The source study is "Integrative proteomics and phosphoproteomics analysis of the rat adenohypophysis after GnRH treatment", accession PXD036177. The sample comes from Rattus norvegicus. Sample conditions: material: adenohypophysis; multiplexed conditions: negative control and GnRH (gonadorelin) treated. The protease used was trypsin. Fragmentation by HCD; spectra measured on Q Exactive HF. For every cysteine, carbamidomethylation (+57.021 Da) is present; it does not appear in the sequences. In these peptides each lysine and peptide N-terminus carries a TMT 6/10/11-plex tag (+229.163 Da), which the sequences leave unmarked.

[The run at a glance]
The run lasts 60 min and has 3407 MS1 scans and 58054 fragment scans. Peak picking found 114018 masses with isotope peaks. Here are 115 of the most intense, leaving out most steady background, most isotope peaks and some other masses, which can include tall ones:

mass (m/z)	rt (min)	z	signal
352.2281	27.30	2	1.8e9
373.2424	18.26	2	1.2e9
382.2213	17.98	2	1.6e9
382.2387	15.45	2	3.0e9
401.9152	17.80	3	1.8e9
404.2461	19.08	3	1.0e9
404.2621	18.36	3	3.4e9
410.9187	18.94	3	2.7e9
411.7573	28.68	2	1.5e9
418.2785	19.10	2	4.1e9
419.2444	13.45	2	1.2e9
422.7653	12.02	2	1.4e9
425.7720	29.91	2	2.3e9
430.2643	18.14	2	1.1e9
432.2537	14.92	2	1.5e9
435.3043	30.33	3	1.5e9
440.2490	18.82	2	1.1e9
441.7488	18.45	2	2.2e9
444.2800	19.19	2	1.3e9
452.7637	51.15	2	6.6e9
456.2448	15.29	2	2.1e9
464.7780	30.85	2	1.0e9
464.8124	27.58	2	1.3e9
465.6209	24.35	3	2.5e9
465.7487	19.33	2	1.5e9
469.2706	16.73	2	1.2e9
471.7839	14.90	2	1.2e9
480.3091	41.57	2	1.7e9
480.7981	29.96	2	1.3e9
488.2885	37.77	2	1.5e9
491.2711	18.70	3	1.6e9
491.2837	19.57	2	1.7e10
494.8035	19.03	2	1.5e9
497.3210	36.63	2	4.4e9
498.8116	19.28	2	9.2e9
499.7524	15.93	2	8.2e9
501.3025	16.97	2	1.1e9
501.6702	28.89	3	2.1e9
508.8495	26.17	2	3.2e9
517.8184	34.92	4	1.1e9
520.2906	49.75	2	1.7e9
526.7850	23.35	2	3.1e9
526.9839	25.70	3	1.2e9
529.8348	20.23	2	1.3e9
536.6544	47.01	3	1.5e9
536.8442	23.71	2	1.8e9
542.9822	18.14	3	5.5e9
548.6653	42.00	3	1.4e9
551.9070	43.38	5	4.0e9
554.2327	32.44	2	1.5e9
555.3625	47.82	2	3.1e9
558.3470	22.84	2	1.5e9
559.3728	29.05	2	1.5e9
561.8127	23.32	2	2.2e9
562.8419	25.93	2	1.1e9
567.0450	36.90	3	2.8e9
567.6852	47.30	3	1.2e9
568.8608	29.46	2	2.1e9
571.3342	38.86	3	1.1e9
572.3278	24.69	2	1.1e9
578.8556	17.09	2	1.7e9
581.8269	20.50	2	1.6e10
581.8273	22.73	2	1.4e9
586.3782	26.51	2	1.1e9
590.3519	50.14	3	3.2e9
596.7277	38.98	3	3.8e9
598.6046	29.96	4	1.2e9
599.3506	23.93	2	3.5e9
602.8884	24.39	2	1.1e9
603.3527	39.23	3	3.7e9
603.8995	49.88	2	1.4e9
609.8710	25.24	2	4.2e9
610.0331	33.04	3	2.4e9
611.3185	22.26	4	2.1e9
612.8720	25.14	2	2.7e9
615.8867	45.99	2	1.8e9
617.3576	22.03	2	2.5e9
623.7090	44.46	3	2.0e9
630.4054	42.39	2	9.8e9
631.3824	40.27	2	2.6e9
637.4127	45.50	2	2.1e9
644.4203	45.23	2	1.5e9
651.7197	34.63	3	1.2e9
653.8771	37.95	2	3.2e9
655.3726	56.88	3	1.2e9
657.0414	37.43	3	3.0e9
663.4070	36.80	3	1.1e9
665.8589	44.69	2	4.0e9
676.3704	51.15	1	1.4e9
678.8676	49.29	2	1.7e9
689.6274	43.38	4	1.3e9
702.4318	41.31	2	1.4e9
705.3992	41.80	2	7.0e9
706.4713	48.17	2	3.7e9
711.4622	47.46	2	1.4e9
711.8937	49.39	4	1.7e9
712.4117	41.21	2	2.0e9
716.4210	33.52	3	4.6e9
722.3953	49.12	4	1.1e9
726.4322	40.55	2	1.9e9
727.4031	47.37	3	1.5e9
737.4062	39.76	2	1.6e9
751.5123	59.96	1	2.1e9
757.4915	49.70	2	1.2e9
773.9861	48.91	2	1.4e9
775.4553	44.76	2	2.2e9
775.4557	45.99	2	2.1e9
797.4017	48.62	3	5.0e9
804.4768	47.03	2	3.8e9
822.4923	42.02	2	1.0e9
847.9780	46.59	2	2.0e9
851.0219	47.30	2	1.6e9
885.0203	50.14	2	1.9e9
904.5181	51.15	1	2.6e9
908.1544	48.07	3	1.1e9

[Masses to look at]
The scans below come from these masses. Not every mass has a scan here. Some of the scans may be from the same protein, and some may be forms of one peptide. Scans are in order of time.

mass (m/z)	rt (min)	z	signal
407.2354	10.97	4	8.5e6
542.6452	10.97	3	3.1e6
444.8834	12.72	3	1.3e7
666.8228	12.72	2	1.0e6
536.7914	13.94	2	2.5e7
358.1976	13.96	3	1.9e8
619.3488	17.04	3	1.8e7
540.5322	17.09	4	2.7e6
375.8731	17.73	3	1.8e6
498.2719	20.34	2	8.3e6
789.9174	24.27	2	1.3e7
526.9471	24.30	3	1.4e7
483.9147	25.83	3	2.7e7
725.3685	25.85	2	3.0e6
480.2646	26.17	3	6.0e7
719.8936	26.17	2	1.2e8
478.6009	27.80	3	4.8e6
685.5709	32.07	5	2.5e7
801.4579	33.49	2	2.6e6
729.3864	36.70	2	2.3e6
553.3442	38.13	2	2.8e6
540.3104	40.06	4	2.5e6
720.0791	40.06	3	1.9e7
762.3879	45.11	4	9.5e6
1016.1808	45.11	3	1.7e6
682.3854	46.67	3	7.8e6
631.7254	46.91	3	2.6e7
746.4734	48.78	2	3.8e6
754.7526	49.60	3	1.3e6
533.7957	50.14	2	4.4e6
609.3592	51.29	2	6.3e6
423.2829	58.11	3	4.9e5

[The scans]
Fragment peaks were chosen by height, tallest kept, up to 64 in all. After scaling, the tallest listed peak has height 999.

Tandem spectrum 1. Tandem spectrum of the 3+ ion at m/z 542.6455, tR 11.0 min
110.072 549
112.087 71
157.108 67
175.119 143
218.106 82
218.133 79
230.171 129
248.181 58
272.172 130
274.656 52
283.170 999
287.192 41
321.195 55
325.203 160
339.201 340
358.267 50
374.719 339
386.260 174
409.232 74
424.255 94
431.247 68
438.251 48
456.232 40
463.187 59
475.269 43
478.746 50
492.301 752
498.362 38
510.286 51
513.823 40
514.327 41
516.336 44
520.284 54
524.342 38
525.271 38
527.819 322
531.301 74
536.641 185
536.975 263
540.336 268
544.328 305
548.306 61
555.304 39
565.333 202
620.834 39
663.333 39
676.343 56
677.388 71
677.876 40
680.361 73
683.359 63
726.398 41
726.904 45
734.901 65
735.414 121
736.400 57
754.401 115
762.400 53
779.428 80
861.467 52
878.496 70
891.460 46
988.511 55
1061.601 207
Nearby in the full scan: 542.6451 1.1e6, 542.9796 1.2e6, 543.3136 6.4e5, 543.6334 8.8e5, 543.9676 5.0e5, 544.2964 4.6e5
Interpreted peaks: immonium H 110.07; immonium R-NH3 112.09; y1-H2O 157.11; y1 175.12; intact tag 230.17; y2 272.17; y4-NH3^2 274.66; y4^2 283.17; b1 287.19; b5^2 339.20; a2 358.27; b6^2 374.72; b2 386.26; b7^2 424.26; y8^2 475.27; b9^2 531.30; prec-H2O^3 536.64; prec-NH3^3 536.98; b4 540.34; y4-NH3 548.31; y4 565.33; y11^2 620.83; y5-NH3 663.33; b5 677.39; b11^2 677.88; y5 680.36; b12^2 726.40; b12^2+i 726.90; y6-NH3 762.40; y6 779.43; y7-NH3 861.47; y7 878.50; b9 1061.60
Plausible peptides:
1. GVPGHAVVDHRPR, 0.99
Source protein: RNA binding motif protein 26 (Rbm26, D3ZRC3)

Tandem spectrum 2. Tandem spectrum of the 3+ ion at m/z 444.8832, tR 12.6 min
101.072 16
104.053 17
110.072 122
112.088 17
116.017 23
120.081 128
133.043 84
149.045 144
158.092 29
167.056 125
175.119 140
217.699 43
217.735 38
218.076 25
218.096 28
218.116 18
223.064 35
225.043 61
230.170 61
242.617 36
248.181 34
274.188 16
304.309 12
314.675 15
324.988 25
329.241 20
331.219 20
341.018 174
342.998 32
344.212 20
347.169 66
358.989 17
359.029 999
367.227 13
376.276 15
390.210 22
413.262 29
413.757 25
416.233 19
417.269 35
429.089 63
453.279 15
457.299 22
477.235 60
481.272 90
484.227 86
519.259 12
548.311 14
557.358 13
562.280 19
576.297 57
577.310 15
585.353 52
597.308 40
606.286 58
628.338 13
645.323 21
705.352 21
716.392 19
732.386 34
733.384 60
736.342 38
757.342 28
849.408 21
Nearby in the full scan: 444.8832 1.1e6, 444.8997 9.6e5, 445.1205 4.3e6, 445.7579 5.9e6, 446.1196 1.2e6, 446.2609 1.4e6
Interpreted peaks: immonium H 110.07; immonium R-NH3 112.09; immonium C(cam) 133.04; y1-NH3 158.09; y1 175.12; intact tag 230.17; y4^2 242.62; y3 347.17; b2 477.24; y4 484.23; a3 548.31; b3 576.30; y5 597.31; b4 736.34; y6 757.34; b5 849.41
Plausible peptides:
1. SCVCLHGDR, 0.99
Source protein: ATP-dependent RNA helicase DDX1 (Ddx1, Q641Y8)

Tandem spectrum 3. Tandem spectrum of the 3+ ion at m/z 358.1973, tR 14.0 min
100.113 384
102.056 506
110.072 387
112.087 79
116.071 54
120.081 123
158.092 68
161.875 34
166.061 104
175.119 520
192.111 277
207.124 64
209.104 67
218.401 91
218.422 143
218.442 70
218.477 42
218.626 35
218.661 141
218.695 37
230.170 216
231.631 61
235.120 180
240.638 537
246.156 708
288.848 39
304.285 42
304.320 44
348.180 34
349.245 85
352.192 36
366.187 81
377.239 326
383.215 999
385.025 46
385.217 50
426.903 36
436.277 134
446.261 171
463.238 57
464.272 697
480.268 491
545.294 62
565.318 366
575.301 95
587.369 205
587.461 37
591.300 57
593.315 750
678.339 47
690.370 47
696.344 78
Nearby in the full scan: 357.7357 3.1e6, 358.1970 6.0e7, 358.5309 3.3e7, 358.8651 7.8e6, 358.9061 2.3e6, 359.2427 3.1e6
Interpreted peaks: immonium E 102.06; immonium H 110.07; immonium R-NH3 112.09; immonium F 120.08; y1-NH3 158.09; y1 175.12; y3^2 192.11; internal-PH-CO 207.12; internal-HA 209.10; intact tag 230.17; internal-PH 235.12; y4^2 240.64; y2 246.16; a1 349.25; prec-H2O^3 352.19; y3-NH3 366.19; b1 377.24; y3 383.22; a2 436.28; b2-H2O 446.26; y4-NH3 463.24; b2 464.27; y4 480.27; a3 565.32; b3-H2O 575.30; y5-H2O 591.30; b3 593.32; y6-H2O 678.34; b4 690.37; y6 696.34
Plausible peptides:
1. FSEPHAR, 0.99
Source protein: cAMP-dependent protein kinase catalytic subunit beta (Prkacb, P68182) (or a close relative)

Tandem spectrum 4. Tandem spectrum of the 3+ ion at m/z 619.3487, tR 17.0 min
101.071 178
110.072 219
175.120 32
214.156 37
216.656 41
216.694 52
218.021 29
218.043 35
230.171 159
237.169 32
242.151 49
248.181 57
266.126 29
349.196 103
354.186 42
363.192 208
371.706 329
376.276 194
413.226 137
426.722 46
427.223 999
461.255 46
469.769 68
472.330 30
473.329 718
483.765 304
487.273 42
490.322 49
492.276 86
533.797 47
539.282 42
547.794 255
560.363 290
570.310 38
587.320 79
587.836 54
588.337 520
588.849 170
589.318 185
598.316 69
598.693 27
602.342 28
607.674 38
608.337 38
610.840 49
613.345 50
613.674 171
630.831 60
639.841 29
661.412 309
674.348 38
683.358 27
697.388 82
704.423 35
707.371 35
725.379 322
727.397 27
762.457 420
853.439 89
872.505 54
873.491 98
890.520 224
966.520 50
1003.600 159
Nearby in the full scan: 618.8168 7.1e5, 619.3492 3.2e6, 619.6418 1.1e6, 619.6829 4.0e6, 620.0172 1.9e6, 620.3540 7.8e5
Interpreted peaks: immonium Q 101.07; immonium H 110.07; internal-QL-CO 214.16; intact tag 230.17; y2^2 237.17; internal-QL 242.15; internal-HQ 266.13; b5-H2O^2 354.19; b5^2 363.19; y1 376.28; b6^2 427.22; y2 473.33; b7^2 483.77; b3 487.27; b8-NH3^2 539.28; b8^2 547.79; y3 560.36; b4-H2O 570.31; b9-H2O^2 589.32; b9^2 598.32; prec-H2O^3 613.35; prec-NH3^3 613.67; b10-H2O^2 639.84; y4 661.41; b11-H2O^2 683.36; a5 697.39; b5-H2O 707.37; b5 725.38; y5 762.46; b6 853.44; y6-H2O 872.51; y6-NH3 873.49; y6 890.52; b7 966.52; y7 1003.60
Plausible peptides:
1. EGATHQLQTTSPK, 0.99
Source protein: RNA binding motif protein 26 (Rbm26, D3ZRC3)

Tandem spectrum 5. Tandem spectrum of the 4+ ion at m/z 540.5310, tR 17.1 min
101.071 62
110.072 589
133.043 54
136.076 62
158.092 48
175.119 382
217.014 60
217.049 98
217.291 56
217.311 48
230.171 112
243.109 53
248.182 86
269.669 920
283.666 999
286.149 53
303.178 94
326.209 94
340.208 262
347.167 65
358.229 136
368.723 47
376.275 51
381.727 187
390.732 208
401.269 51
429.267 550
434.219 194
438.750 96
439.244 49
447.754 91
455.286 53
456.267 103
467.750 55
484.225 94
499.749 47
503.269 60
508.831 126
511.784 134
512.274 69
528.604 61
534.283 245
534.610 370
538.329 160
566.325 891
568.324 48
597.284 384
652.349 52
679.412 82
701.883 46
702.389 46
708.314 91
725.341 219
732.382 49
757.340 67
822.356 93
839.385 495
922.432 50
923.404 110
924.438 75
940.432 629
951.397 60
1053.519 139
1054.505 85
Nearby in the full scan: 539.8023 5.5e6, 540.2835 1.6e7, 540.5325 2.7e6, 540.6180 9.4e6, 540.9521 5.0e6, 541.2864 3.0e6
Against scan 2, the neutral mass is about 826.47 Da heavier. Recurring here: that scan's y1, y3, y4 and y6.
Interpreted peaks: immonium Q 101.07; immonium H 110.07; immonium C(cam) 133.04; y1-NH3 158.09; y1 175.12; intact tag 230.17; y3 347.17; b4^2 455.29; y4 484.23; b7^2 652.35; b8^2 701.88; b8^2+i 702.39; y6 757.34; y7-NH3 839.39
Plausible peptides:
1. KGHQFSCVCLHGDR, 0.90
Source protein: ATP-dependent RNA helicase DDX1 (Ddx1, Q641Y8)
Likely interfering peptide: QAHLTNQYMQR (3+), giving y2 303.18; b2 429.27; y3 434.22; b3 566.33; y4 597.28; y5 725.34; y7 940.43; y8 1053.52

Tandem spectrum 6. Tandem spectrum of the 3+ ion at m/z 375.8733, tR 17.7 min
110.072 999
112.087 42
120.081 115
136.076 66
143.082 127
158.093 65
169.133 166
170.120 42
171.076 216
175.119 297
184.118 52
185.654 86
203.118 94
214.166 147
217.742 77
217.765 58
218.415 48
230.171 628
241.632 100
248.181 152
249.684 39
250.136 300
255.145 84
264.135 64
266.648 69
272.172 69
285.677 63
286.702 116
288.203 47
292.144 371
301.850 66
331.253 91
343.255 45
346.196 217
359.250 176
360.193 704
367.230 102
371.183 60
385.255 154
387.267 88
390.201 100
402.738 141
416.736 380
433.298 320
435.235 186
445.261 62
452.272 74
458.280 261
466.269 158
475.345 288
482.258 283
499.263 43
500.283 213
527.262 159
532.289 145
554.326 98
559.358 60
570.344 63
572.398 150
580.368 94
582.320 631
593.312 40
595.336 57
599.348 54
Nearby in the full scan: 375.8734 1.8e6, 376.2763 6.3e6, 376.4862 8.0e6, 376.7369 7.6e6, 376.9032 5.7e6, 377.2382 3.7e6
Interpreted peaks: immonium H 110.07; immonium R-NH3 112.09; y1-NH3 158.09; y1 175.12; intact tag 230.17; y2-NH3 255.15; b2^2 264.14; y2 272.17; y6-NH3^2 360.19; b4^2 371.18; y3 385.26; b1 390.20; a2 499.26; y4 500.28; b2 527.26; y5-NH3 582.32; y5 599.35
Plausible peptides:
1. CHVDLPR, 0.99
Source protein: dCTP pyrophosphatase 1 (Dctpp1, Q91VC0)

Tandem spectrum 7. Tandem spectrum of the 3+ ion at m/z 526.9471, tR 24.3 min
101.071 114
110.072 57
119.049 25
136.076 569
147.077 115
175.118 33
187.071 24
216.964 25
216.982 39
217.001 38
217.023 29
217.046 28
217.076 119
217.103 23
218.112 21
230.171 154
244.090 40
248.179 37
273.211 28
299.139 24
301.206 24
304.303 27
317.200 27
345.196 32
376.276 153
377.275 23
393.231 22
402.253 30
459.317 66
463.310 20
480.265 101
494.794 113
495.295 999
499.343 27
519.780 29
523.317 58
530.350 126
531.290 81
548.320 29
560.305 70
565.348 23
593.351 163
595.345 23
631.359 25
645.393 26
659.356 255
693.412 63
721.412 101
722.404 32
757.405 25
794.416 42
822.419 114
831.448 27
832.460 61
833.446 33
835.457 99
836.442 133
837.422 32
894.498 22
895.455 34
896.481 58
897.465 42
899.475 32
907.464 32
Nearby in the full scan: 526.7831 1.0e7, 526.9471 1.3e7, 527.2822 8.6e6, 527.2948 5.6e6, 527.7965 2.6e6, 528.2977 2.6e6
Interpreted peaks: immonium Q 101.07; immonium Y 136.08; intact tag 230.17; a1 273.21; b1 301.21; y1 376.28; b2 402.25; y2 523.32; y3-CH4SO 530.35; b3 531.29; a4 631.36; b4 659.36; y4-CH4SO 693.41; y4 757.41; b5 822.42
Plausible peptides:
1. ATEQYYAM[+15.9949]K, 0.99
Source protein: cAMP-dependent protein kinase catalytic subunit beta (Prkacb, P68182)

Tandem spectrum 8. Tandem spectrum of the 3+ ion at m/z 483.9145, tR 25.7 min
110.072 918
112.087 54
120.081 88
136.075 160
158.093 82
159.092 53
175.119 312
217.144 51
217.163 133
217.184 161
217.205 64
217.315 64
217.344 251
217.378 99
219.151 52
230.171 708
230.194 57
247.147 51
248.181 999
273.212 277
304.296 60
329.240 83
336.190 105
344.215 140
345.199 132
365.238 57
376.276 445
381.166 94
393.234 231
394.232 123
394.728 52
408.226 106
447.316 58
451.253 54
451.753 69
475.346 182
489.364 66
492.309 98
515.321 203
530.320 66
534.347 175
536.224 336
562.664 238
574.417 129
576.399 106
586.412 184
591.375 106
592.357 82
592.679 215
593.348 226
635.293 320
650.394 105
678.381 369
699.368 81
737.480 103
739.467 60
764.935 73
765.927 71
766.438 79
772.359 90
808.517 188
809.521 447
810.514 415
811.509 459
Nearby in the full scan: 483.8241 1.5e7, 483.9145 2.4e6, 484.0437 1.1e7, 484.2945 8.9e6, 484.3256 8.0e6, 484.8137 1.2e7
Interpreted peaks: immonium H 110.07; immonium R-NH3 112.09; immonium Y 136.08; y1-NH3 158.09; immonium W 159.09; y1 175.12; intact tag 230.17; b1 329.24; b4^2 408.23; b2 515.32; y4 536.22; y5 635.29; a3 650.39; b3 678.38; y6 772.36
Plausible peptides:
1. VWYHVCSNR, 0.99
Source protein: ATP-dependent RNA helicase DDX1 (Ddx1, Q641Y8)

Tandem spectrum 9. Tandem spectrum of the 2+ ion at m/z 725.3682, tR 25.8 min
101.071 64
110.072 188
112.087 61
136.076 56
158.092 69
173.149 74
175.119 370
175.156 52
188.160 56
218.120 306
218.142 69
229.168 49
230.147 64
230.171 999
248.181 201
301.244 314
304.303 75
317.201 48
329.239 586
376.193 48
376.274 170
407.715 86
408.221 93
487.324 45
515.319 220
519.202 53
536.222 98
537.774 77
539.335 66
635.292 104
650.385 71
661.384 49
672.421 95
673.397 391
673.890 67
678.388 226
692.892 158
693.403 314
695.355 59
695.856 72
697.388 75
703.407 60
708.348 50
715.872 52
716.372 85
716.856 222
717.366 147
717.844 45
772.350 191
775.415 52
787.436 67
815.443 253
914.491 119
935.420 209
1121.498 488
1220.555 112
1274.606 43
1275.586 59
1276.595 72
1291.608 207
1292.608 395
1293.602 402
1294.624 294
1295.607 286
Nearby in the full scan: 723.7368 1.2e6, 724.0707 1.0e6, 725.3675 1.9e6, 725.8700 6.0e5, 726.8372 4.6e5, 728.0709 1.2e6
Same neutral mass as scan 8, in a different charge state and at about the same time. Shared peaks include that scan's b1, b2, b3, b4^2, y1, y4, y5 and y6.
Interpreted peaks: immonium H 110.07; immonium R-NH3 112.09; immonium Y 136.08; y1-NH3 158.09; y1 175.12; intact tag 230.17; a1 301.24; b1 329.24; y3 376.19; b4^2 408.22; a2 487.32; b2 515.32; y4-NH3 519.20; y4 536.22; b6^2 537.77; y5 635.29; a3 650.39; b3 678.39; prec-H2O^2 716.37; prec-NH3^2 716.86; y6 772.35; b4 815.44; b5 914.49; y7 935.42; y8 1121.50
Plausible peptides:
1. VWYHVCSNR, 0.99
Source protein: ATP-dependent RNA helicase DDX1 (Ddx1, Q641Y8)

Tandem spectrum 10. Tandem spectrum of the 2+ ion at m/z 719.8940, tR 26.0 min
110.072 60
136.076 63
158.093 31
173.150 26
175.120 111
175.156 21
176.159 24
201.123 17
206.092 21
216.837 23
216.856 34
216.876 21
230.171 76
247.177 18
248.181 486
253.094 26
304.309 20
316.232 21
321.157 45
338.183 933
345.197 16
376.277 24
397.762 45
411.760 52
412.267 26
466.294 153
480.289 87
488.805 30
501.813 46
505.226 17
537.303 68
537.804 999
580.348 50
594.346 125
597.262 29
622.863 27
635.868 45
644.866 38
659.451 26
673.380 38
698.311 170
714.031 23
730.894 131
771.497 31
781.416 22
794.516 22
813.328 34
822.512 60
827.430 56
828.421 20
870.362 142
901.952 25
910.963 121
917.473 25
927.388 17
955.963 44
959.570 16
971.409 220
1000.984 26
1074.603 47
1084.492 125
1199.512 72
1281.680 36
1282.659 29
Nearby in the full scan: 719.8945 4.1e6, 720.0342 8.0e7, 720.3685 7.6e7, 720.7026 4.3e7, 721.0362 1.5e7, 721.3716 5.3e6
Interpreted peaks: immonium Y 136.08; intact tag 230.17; b1 345.20; y1 376.28; b2 505.23; y5 771.50
Plausible peptides:
1. DCYPAVQK, 0.90
Source protein: Importin subunit beta-1 (Kpnb1, P52296)

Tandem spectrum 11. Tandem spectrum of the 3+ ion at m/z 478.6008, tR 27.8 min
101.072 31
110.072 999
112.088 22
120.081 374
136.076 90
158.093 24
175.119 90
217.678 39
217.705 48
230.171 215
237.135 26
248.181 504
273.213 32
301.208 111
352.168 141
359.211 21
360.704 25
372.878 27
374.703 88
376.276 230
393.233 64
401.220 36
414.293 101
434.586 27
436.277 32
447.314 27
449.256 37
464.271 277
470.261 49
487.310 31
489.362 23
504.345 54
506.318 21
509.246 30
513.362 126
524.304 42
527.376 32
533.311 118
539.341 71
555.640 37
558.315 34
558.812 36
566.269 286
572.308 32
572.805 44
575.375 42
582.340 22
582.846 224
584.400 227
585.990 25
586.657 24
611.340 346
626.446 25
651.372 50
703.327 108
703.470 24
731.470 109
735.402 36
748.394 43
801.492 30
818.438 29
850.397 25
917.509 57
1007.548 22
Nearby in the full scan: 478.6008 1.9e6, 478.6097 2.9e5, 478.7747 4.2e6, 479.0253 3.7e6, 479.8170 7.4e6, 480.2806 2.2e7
Interpreted peaks: immonium H 110.07; immonium R-NH3 112.09; immonium F 120.08; immonium Y 136.08; y1-NH3 158.09; y1 175.12; intact tag 230.17; a1 273.21; b1 301.21; y6^2 352.17; b2 414.29; y4 509.25; b3 513.36; y5 566.27; b4 584.40; y6 703.33; a5 703.47; b5 731.47; y7 850.40
Plausible peptides:
1. AIVAFHGGNYR, 0.99
Source protein: SIX homeobox 6 (Six6, D3ZCC7)

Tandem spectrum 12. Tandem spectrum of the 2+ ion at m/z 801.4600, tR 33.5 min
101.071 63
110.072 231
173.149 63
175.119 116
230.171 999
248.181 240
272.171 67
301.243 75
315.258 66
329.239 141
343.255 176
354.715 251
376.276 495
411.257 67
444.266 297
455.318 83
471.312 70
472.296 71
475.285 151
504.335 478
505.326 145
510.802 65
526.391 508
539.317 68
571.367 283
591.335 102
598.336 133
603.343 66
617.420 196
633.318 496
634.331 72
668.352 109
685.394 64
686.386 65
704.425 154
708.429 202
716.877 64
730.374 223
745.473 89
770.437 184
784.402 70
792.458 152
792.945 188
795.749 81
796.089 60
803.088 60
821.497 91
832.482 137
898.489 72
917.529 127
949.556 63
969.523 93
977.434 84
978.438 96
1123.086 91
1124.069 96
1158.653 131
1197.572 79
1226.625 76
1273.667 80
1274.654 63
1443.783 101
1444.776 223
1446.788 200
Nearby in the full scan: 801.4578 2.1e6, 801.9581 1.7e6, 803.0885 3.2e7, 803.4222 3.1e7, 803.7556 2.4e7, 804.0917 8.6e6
Interpreted peaks: immonium Q 101.07; immonium H 110.07; intact tag 230.17; a1 301.24; b1 329.24; y1 376.28; b2 444.27; y2 505.33; b3 591.34; b4 704.43; y4 770.44; prec-H2O^2 792.46; prec-NH3^2 792.95; b5 832.48; y5 898.49; b6 969.52; y7 1158.65; b8 1226.63; y8 1273.67
Plausible peptides:
1. VDFLQHQEK, 0.99
Source protein: RNA binding motif protein 26 (Rbm26, D3ZRC3)

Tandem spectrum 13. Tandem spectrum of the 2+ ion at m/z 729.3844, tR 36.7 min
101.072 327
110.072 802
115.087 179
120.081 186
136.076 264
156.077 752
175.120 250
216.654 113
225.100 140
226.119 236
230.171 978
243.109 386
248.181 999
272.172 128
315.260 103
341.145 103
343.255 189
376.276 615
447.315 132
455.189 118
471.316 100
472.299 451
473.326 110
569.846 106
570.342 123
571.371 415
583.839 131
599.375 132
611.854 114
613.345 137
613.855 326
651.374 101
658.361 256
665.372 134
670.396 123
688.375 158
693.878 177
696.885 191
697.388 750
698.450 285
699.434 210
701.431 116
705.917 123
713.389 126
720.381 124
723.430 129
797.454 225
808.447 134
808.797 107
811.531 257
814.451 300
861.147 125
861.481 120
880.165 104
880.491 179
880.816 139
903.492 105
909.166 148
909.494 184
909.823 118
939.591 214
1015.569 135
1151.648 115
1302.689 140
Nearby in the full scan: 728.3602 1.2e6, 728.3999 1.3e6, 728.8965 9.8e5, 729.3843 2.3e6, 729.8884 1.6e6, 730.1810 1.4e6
Interpreted peaks: immonium Q 101.07; immonium H 110.07; y1 156.08; y2-H2O 225.10; intact tag 230.17; y2 243.11; a1 315.26; b1 343.26; y4-CH4SO 455.19; b2 471.32; a3 571.37; b3 599.38; prec-CH4SO^2 697.39; b4 698.45; prec-H2O^2 720.38; b5 811.53; b6 939.59; b9 1302.69
Plausible peptides:
1. LQQVLQM[+15.9949]ESH, 0.99
Source protein: Importin subunit beta-1 (Kpnb1, P52296)

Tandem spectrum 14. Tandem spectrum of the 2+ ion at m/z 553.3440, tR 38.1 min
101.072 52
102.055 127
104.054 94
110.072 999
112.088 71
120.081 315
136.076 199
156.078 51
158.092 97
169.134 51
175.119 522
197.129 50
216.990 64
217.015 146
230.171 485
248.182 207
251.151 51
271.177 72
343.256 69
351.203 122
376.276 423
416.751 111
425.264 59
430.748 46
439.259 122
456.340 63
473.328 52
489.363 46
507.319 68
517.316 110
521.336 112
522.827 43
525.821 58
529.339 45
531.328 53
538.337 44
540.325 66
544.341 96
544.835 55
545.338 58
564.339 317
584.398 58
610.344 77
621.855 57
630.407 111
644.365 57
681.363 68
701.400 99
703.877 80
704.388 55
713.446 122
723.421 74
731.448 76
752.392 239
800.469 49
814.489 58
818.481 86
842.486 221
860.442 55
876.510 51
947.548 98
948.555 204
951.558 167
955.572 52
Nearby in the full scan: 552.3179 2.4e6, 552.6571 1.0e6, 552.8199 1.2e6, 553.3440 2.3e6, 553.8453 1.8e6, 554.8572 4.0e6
Interpreted peaks: immonium R-NH3 112.09; y1-NH3 158.09; y1 175.12; intact tag 230.17; y2-NH3 271.18; b3 517.32; prec-H2O^2 544.34; prec-NH3^2 544.84; prec-NH3^2+i 545.34; b4 630.41; b5-H2O 713.45; b5 731.45; b6-H2O 800.47; b6 818.48
Plausible peptides:
1. SSLLTSLR, 0.99
Source protein: Gasdermin A (Gsdma, D3ZA32)
Likely interfering peptide: LLQEEIHGMK (3+), giving y1 376.28; b2 456.34; y2 507.32; y3 564.34; b3 584.40; y4 701.40; b5 842.49

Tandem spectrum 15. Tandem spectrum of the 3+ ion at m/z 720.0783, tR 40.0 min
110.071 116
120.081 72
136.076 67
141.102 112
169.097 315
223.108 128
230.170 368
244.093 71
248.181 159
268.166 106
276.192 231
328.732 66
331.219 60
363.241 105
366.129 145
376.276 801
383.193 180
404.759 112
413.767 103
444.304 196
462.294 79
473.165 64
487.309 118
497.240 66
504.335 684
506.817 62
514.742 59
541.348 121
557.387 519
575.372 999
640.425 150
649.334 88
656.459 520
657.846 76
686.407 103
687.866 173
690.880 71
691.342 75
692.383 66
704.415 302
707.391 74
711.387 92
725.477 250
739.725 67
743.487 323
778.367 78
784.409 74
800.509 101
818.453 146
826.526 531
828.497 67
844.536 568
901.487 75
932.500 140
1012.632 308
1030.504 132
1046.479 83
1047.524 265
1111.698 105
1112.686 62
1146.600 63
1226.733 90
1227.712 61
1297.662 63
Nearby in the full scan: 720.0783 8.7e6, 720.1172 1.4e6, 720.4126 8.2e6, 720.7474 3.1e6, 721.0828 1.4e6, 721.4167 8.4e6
Interpreted peaks: internal-PA-CO 141.10; internal-PA 169.10; intact tag 230.17; internal-NE 244.09; internal-PAV 268.17; b1 331.22; y1 376.28; internal-PAVD 383.19; b2 444.30; internal-DNNE 473.17; y2-NH3 487.31; y2 504.34; b3 557.39; y3 575.37; y10-NH3^2 649.33; b4 656.46; y10^2 657.85; y4-H2O 686.41; y4 704.42; b5-H2O 725.48; b5 743.49; y5 818.45; b6-H2O 826.53; b6 844.54; y6 932.50; b8 1012.63; y7-NH3 1030.50; y7 1047.52; b9 1111.70; y8 1146.60; b10 1226.73; y10-NH3 1297.66
Plausible peptides:
1. TLLVSTPAVDNNEAQK, 0.99
Source protein: RNA binding motif protein 26 (Rbm26, D3ZRC3)

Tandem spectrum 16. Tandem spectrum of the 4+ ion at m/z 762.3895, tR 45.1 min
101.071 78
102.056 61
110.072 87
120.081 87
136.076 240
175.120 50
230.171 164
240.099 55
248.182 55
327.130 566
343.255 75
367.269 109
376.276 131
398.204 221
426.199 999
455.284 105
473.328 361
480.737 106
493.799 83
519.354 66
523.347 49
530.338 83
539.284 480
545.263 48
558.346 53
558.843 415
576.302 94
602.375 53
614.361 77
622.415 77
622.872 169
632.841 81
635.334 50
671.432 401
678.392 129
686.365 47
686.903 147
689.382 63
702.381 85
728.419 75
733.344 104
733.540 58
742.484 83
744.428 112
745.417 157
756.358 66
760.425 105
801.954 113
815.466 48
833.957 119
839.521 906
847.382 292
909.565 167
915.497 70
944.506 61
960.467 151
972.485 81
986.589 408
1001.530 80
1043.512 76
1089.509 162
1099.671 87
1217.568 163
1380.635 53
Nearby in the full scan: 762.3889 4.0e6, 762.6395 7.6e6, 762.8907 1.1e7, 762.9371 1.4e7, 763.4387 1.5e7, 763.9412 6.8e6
Interpreted peaks: immonium Q 101.07; immonium E 102.06; immonium F 120.08; immonium Y 136.08; intact tag 230.17; internal-GGPD 327.13; b1 343.26; y2^2 367.27; y1 376.28; y6^2 530.34; y7^2 558.84; y8-NH3^2 614.36; y8^2 622.87; y9-NH3^2 678.39; y9^2 686.90; y10-CH4SO^2 728.42; b4 733.34; y2 733.54; y10^2 760.43; y11-CH4SO^2 801.95; y11^2 833.96; b5 847.38; y12^2 915.50; b6 960.47; b7 1089.51; b8 1217.57; b9 1380.64
Plausible peptides:
1. IDCDNLEQYFM[+15.9949]QQGGGPDKK, 0.99
Source protein: ATP-dependent RNA helicase DDX1 (Ddx1, Q641Y8)
Likely interfering peptide: LCAQLEGLQSTVTDHVER (3+), giving y1 175.12; b4 702.38; b5 815.47; b6 944.51; b7 1001.53; y9 1043.51

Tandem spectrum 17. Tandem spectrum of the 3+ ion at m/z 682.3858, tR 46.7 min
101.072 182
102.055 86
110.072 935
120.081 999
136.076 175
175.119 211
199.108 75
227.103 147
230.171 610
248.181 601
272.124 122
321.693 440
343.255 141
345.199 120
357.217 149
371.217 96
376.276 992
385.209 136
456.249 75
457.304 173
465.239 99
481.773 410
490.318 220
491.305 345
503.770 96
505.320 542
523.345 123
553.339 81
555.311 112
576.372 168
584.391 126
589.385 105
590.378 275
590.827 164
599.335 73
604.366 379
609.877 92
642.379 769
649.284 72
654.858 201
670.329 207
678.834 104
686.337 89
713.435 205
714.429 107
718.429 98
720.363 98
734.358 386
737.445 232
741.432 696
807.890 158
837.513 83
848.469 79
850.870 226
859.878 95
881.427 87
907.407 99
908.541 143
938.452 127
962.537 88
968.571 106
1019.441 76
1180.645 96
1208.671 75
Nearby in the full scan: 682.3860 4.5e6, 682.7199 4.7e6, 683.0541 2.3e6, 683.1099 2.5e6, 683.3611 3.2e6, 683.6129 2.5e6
Interpreted peaks: no assignments
Plausible peptides: no confident match

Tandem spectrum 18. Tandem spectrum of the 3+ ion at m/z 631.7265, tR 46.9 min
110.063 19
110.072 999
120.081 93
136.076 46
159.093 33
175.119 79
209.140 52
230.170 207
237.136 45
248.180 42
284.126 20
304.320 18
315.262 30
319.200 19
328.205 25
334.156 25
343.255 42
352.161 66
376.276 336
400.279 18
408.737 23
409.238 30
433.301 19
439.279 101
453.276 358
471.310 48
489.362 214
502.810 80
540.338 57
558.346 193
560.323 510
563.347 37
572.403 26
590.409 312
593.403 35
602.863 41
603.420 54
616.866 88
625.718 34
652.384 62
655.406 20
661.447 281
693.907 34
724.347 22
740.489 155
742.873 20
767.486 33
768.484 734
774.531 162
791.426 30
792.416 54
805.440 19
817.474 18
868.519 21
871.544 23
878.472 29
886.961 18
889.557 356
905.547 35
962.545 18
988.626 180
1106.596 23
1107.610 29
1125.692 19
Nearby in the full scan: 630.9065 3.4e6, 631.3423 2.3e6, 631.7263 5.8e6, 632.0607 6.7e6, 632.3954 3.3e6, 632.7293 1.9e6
Interpreted peaks: immonium H 110.07; internal-HV-CO 209.14; intact tag 230.17; internal-HV 237.14; a1 315.26; b1 343.26; internal-HVD 352.16; y1 376.28; b2 400.28; b7^2 453.28; b3 471.31; y2 489.36; b8^2 502.81; b4-H2O 540.34; b4 558.35; b9^2 560.32; y8^2 563.35; y3-H2O 572.40; y3 590.41; b10^2 616.87; prec-H2O^3 625.72; b11^2 652.38; b5 655.41; y4 661.45; b12-H2O^2 693.91; a6 740.49; b6 768.48; y5 774.53; y6-H2O 871.54; y6 889.56; b7 905.55; y7 988.63; y8 1125.69
Plausible peptides:
1. LGASPLHVDLATLK, 0.99
Source protein: V-type proton ATPase subunit S1 (Atp6ap1, O54715)

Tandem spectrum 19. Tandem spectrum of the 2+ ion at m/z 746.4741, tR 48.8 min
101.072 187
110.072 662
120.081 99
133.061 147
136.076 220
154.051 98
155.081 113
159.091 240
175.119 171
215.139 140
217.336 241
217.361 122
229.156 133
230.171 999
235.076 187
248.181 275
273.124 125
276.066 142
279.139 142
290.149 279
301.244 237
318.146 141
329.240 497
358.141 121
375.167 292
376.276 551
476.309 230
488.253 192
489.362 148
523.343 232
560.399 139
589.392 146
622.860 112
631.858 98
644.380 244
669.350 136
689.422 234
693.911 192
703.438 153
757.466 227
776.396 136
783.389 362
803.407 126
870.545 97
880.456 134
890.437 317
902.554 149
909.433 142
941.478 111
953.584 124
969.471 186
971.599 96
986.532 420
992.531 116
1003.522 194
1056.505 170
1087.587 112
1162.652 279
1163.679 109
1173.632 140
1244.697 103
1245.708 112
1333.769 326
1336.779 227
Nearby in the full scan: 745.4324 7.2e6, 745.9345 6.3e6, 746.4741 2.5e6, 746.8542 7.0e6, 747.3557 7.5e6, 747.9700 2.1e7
Interpreted peaks: immonium F 120.08; intact tag 230.17; a1 301.24; b1 329.24; y1 376.28; b2 476.31; y2 489.36; y3 560.40; b3 589.39; b4 703.44; y6 902.55
Plausible peptides:
1. VFLNVEALK with an M+1 precursor, 0.99
Source protein: DENN domain containing 10 (Dennd10, A0ABK0LUV8)

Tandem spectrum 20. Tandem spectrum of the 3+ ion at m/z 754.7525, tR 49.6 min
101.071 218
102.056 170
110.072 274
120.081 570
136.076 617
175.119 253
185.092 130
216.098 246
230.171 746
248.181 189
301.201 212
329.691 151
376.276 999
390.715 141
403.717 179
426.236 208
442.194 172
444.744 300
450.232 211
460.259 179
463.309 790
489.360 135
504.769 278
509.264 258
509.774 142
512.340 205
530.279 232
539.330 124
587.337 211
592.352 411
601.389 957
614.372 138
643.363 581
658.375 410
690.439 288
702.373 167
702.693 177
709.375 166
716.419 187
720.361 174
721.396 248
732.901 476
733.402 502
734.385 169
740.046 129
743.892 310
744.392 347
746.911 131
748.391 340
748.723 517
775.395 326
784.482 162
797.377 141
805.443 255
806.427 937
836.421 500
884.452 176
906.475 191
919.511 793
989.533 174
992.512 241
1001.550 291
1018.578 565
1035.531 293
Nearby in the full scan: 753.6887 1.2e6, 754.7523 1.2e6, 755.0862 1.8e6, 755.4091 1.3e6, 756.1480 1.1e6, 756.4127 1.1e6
Interpreted peaks: immonium Q 101.07; immonium E 102.06; immonium F 120.08; intact tag 230.17; y3^2 301.20; y1 376.28; b4 587.34; y3 601.39; y9^2 614.37; b5 658.38; y4 716.42; b6 805.44; y7 1001.55; b8 1035.53
Plausible peptides:
1. SAAQAFTELLN[+0.9840]GLDPQK, 0.95
Source protein: E3 ubiquitin-protein ligase TTC3 (Ttc3, D3ZSP7)

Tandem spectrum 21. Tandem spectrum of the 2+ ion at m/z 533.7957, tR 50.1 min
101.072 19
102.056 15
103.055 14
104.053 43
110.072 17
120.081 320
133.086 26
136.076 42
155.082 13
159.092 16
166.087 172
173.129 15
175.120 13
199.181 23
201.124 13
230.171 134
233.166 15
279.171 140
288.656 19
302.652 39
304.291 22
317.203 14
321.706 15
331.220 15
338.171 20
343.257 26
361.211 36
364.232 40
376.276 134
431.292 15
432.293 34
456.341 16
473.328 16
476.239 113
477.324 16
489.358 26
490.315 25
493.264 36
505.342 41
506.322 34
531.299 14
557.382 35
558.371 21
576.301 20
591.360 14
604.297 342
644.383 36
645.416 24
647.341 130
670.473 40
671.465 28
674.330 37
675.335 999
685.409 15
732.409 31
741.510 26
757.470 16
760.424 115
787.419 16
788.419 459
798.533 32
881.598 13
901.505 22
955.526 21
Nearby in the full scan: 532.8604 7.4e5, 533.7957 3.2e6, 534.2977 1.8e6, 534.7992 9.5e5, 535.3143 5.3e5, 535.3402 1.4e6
Interpreted peaks: immonium Q 101.07; immonium M 104.05; immonium F 120.08; y1 166.09; intact tag 230.17; y2 279.17; b1 361.21; b2 476.24; a3 576.30; b3 604.30; a4 647.34; b4 675.34; a5 760.42; b5 788.42; b6 901.51
Plausible peptides:
1. MDQAIIF, 0.98
Source protein: ATP-dependent RNA helicase DDX1 (Ddx1, Q641Y8)

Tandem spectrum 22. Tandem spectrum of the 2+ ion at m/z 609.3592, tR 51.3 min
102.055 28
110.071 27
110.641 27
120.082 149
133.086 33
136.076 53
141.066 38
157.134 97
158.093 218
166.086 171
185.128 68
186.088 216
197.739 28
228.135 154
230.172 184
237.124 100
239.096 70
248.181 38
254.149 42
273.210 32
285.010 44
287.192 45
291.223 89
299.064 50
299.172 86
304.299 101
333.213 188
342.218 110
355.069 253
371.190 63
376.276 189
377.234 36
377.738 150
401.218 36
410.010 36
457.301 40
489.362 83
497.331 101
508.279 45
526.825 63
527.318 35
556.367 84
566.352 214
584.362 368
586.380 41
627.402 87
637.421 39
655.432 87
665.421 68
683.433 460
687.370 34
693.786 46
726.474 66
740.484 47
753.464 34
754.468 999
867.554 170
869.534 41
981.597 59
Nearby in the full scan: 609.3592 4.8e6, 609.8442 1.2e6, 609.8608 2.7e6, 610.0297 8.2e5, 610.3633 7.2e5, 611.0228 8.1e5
Interpreted peaks: immonium F 120.08; internal-AI-CO 157.13; internal-NA-CO 158.09; y1 166.09; internal-AI 185.13; internal-NA 186.09; internal-IN 228.14; intact tag 230.17; y2 237.12; b1 287.19; internal-AIN 299.17; b3 497.33; a4 556.37; b4-H2O 566.35; b4 584.36; a5 655.43; b5-H2O 665.42; b5 683.43; a6 726.47; b6 754.47; b7 867.55; b8 981.60
Plausible peptides:
1. GPISVAINAF, 0.99
Source protein: Cathepsin F (Ctsf, Q499S6)

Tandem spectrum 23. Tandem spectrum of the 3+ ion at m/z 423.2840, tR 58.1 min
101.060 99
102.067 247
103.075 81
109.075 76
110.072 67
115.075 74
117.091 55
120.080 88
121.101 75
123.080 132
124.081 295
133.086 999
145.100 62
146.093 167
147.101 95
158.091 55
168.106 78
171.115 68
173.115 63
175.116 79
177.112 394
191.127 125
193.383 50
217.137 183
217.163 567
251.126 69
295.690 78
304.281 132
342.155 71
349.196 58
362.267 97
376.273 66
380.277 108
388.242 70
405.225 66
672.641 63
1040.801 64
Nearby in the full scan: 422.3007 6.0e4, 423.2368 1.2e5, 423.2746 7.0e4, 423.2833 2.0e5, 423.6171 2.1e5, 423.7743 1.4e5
Interpreted peaks: no assignments
Plausible peptides: not identified

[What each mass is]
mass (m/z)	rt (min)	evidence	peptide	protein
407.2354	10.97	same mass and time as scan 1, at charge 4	GVPGHAVVDHRPR	Rbm26
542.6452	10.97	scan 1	GVPGHAVVDHRPR	Rbm26
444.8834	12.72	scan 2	SCVCLHGDR	Ddx1
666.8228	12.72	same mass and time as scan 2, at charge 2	SCVCLHGDR	Ddx1
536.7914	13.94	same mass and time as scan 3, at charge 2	FSEPHAR	Prkacb (or a close relative)
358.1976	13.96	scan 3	FSEPHAR	Prkacb (or a close relative)
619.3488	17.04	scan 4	EGATHQLQTTSPK	Rbm26
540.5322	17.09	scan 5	KGHQFSCVCLHGDR	Ddx1
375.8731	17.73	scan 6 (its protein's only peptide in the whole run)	CHVDLPR	Dctpp1 (rests on one peptide)
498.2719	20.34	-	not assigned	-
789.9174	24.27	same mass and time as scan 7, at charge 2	ATEQYYAM[+15.9949]K	Prkacb
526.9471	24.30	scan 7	ATEQYYAM[+15.9949]K	Prkacb
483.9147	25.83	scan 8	VWYHVCSNR	Ddx1
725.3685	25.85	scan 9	VWYHVCSNR	Ddx1
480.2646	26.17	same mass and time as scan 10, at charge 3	DCYPAVQK	Kpnb1
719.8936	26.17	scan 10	DCYPAVQK	Kpnb1
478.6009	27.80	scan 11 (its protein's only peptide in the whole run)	AIVAFHGGNYR	Six6 (rests on one peptide)
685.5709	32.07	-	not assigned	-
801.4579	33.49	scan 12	VDFLQHQEK	Rbm26
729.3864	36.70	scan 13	LQQVLQM[+15.9949]ESH	Kpnb1
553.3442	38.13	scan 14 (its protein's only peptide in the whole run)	SSLLTSLR	Gsdma (rests on one peptide)
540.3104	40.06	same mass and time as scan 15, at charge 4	TLLVSTPAVDNNEAQK	Rbm26
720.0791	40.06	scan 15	TLLVSTPAVDNNEAQK	Rbm26
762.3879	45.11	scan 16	IDCDNLEQYFM[+15.9949]QQGGGPDKK	Ddx1
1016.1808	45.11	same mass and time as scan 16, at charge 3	IDCDNLEQYFM[+15.9949]QQGGGPDKK	Ddx1
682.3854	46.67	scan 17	not assigned	-
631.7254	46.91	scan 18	LGASPLHVDLATLK	Atp6ap1
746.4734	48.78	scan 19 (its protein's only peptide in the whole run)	VFLNVEALK with an M+1 precursor	Dennd10 (rests on one peptide)
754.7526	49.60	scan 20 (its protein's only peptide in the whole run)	SAAQAFTELLN[+0.9840]GLDPQK	Ttc3 (rests on one peptide)
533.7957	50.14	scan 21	MDQAIIF	Ddx1
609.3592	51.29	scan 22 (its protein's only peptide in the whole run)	GPISVAINAF	Ctsf (rests on one peptide)
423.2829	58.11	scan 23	not assigned	-

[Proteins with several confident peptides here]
- Scans 1, 4, 12 and 15: 4 peptides of RNA binding motif protein 26 (Rbm26, D3ZRC3). These scans cover residues 95-103, 616-628, 720-735 and 889-901 of its 1017 residues.
- Scans 2, 5, 8, 9, 16 and 21: 5 peptides of ATP-dependent RNA helicase DDX1 (Ddx1, Q641Y8). These scans cover residues 506-512, 517-549 and 626-634 of its 740 residues.
- Scans 3 and 7: 2 peptides of cAMP-dependent protein kinase catalytic subunit beta (Prkacb, P68182). These scans cover residues 65-73 and 139-145 of its 351 residues. 1 of the peptides could also come from a close relative.
- Scans 10 and 13: 2 peptides of Importin subunit beta-1 (Kpnb1, P52296). These scans cover residues 541-548 and 557-566 of its 875 residues.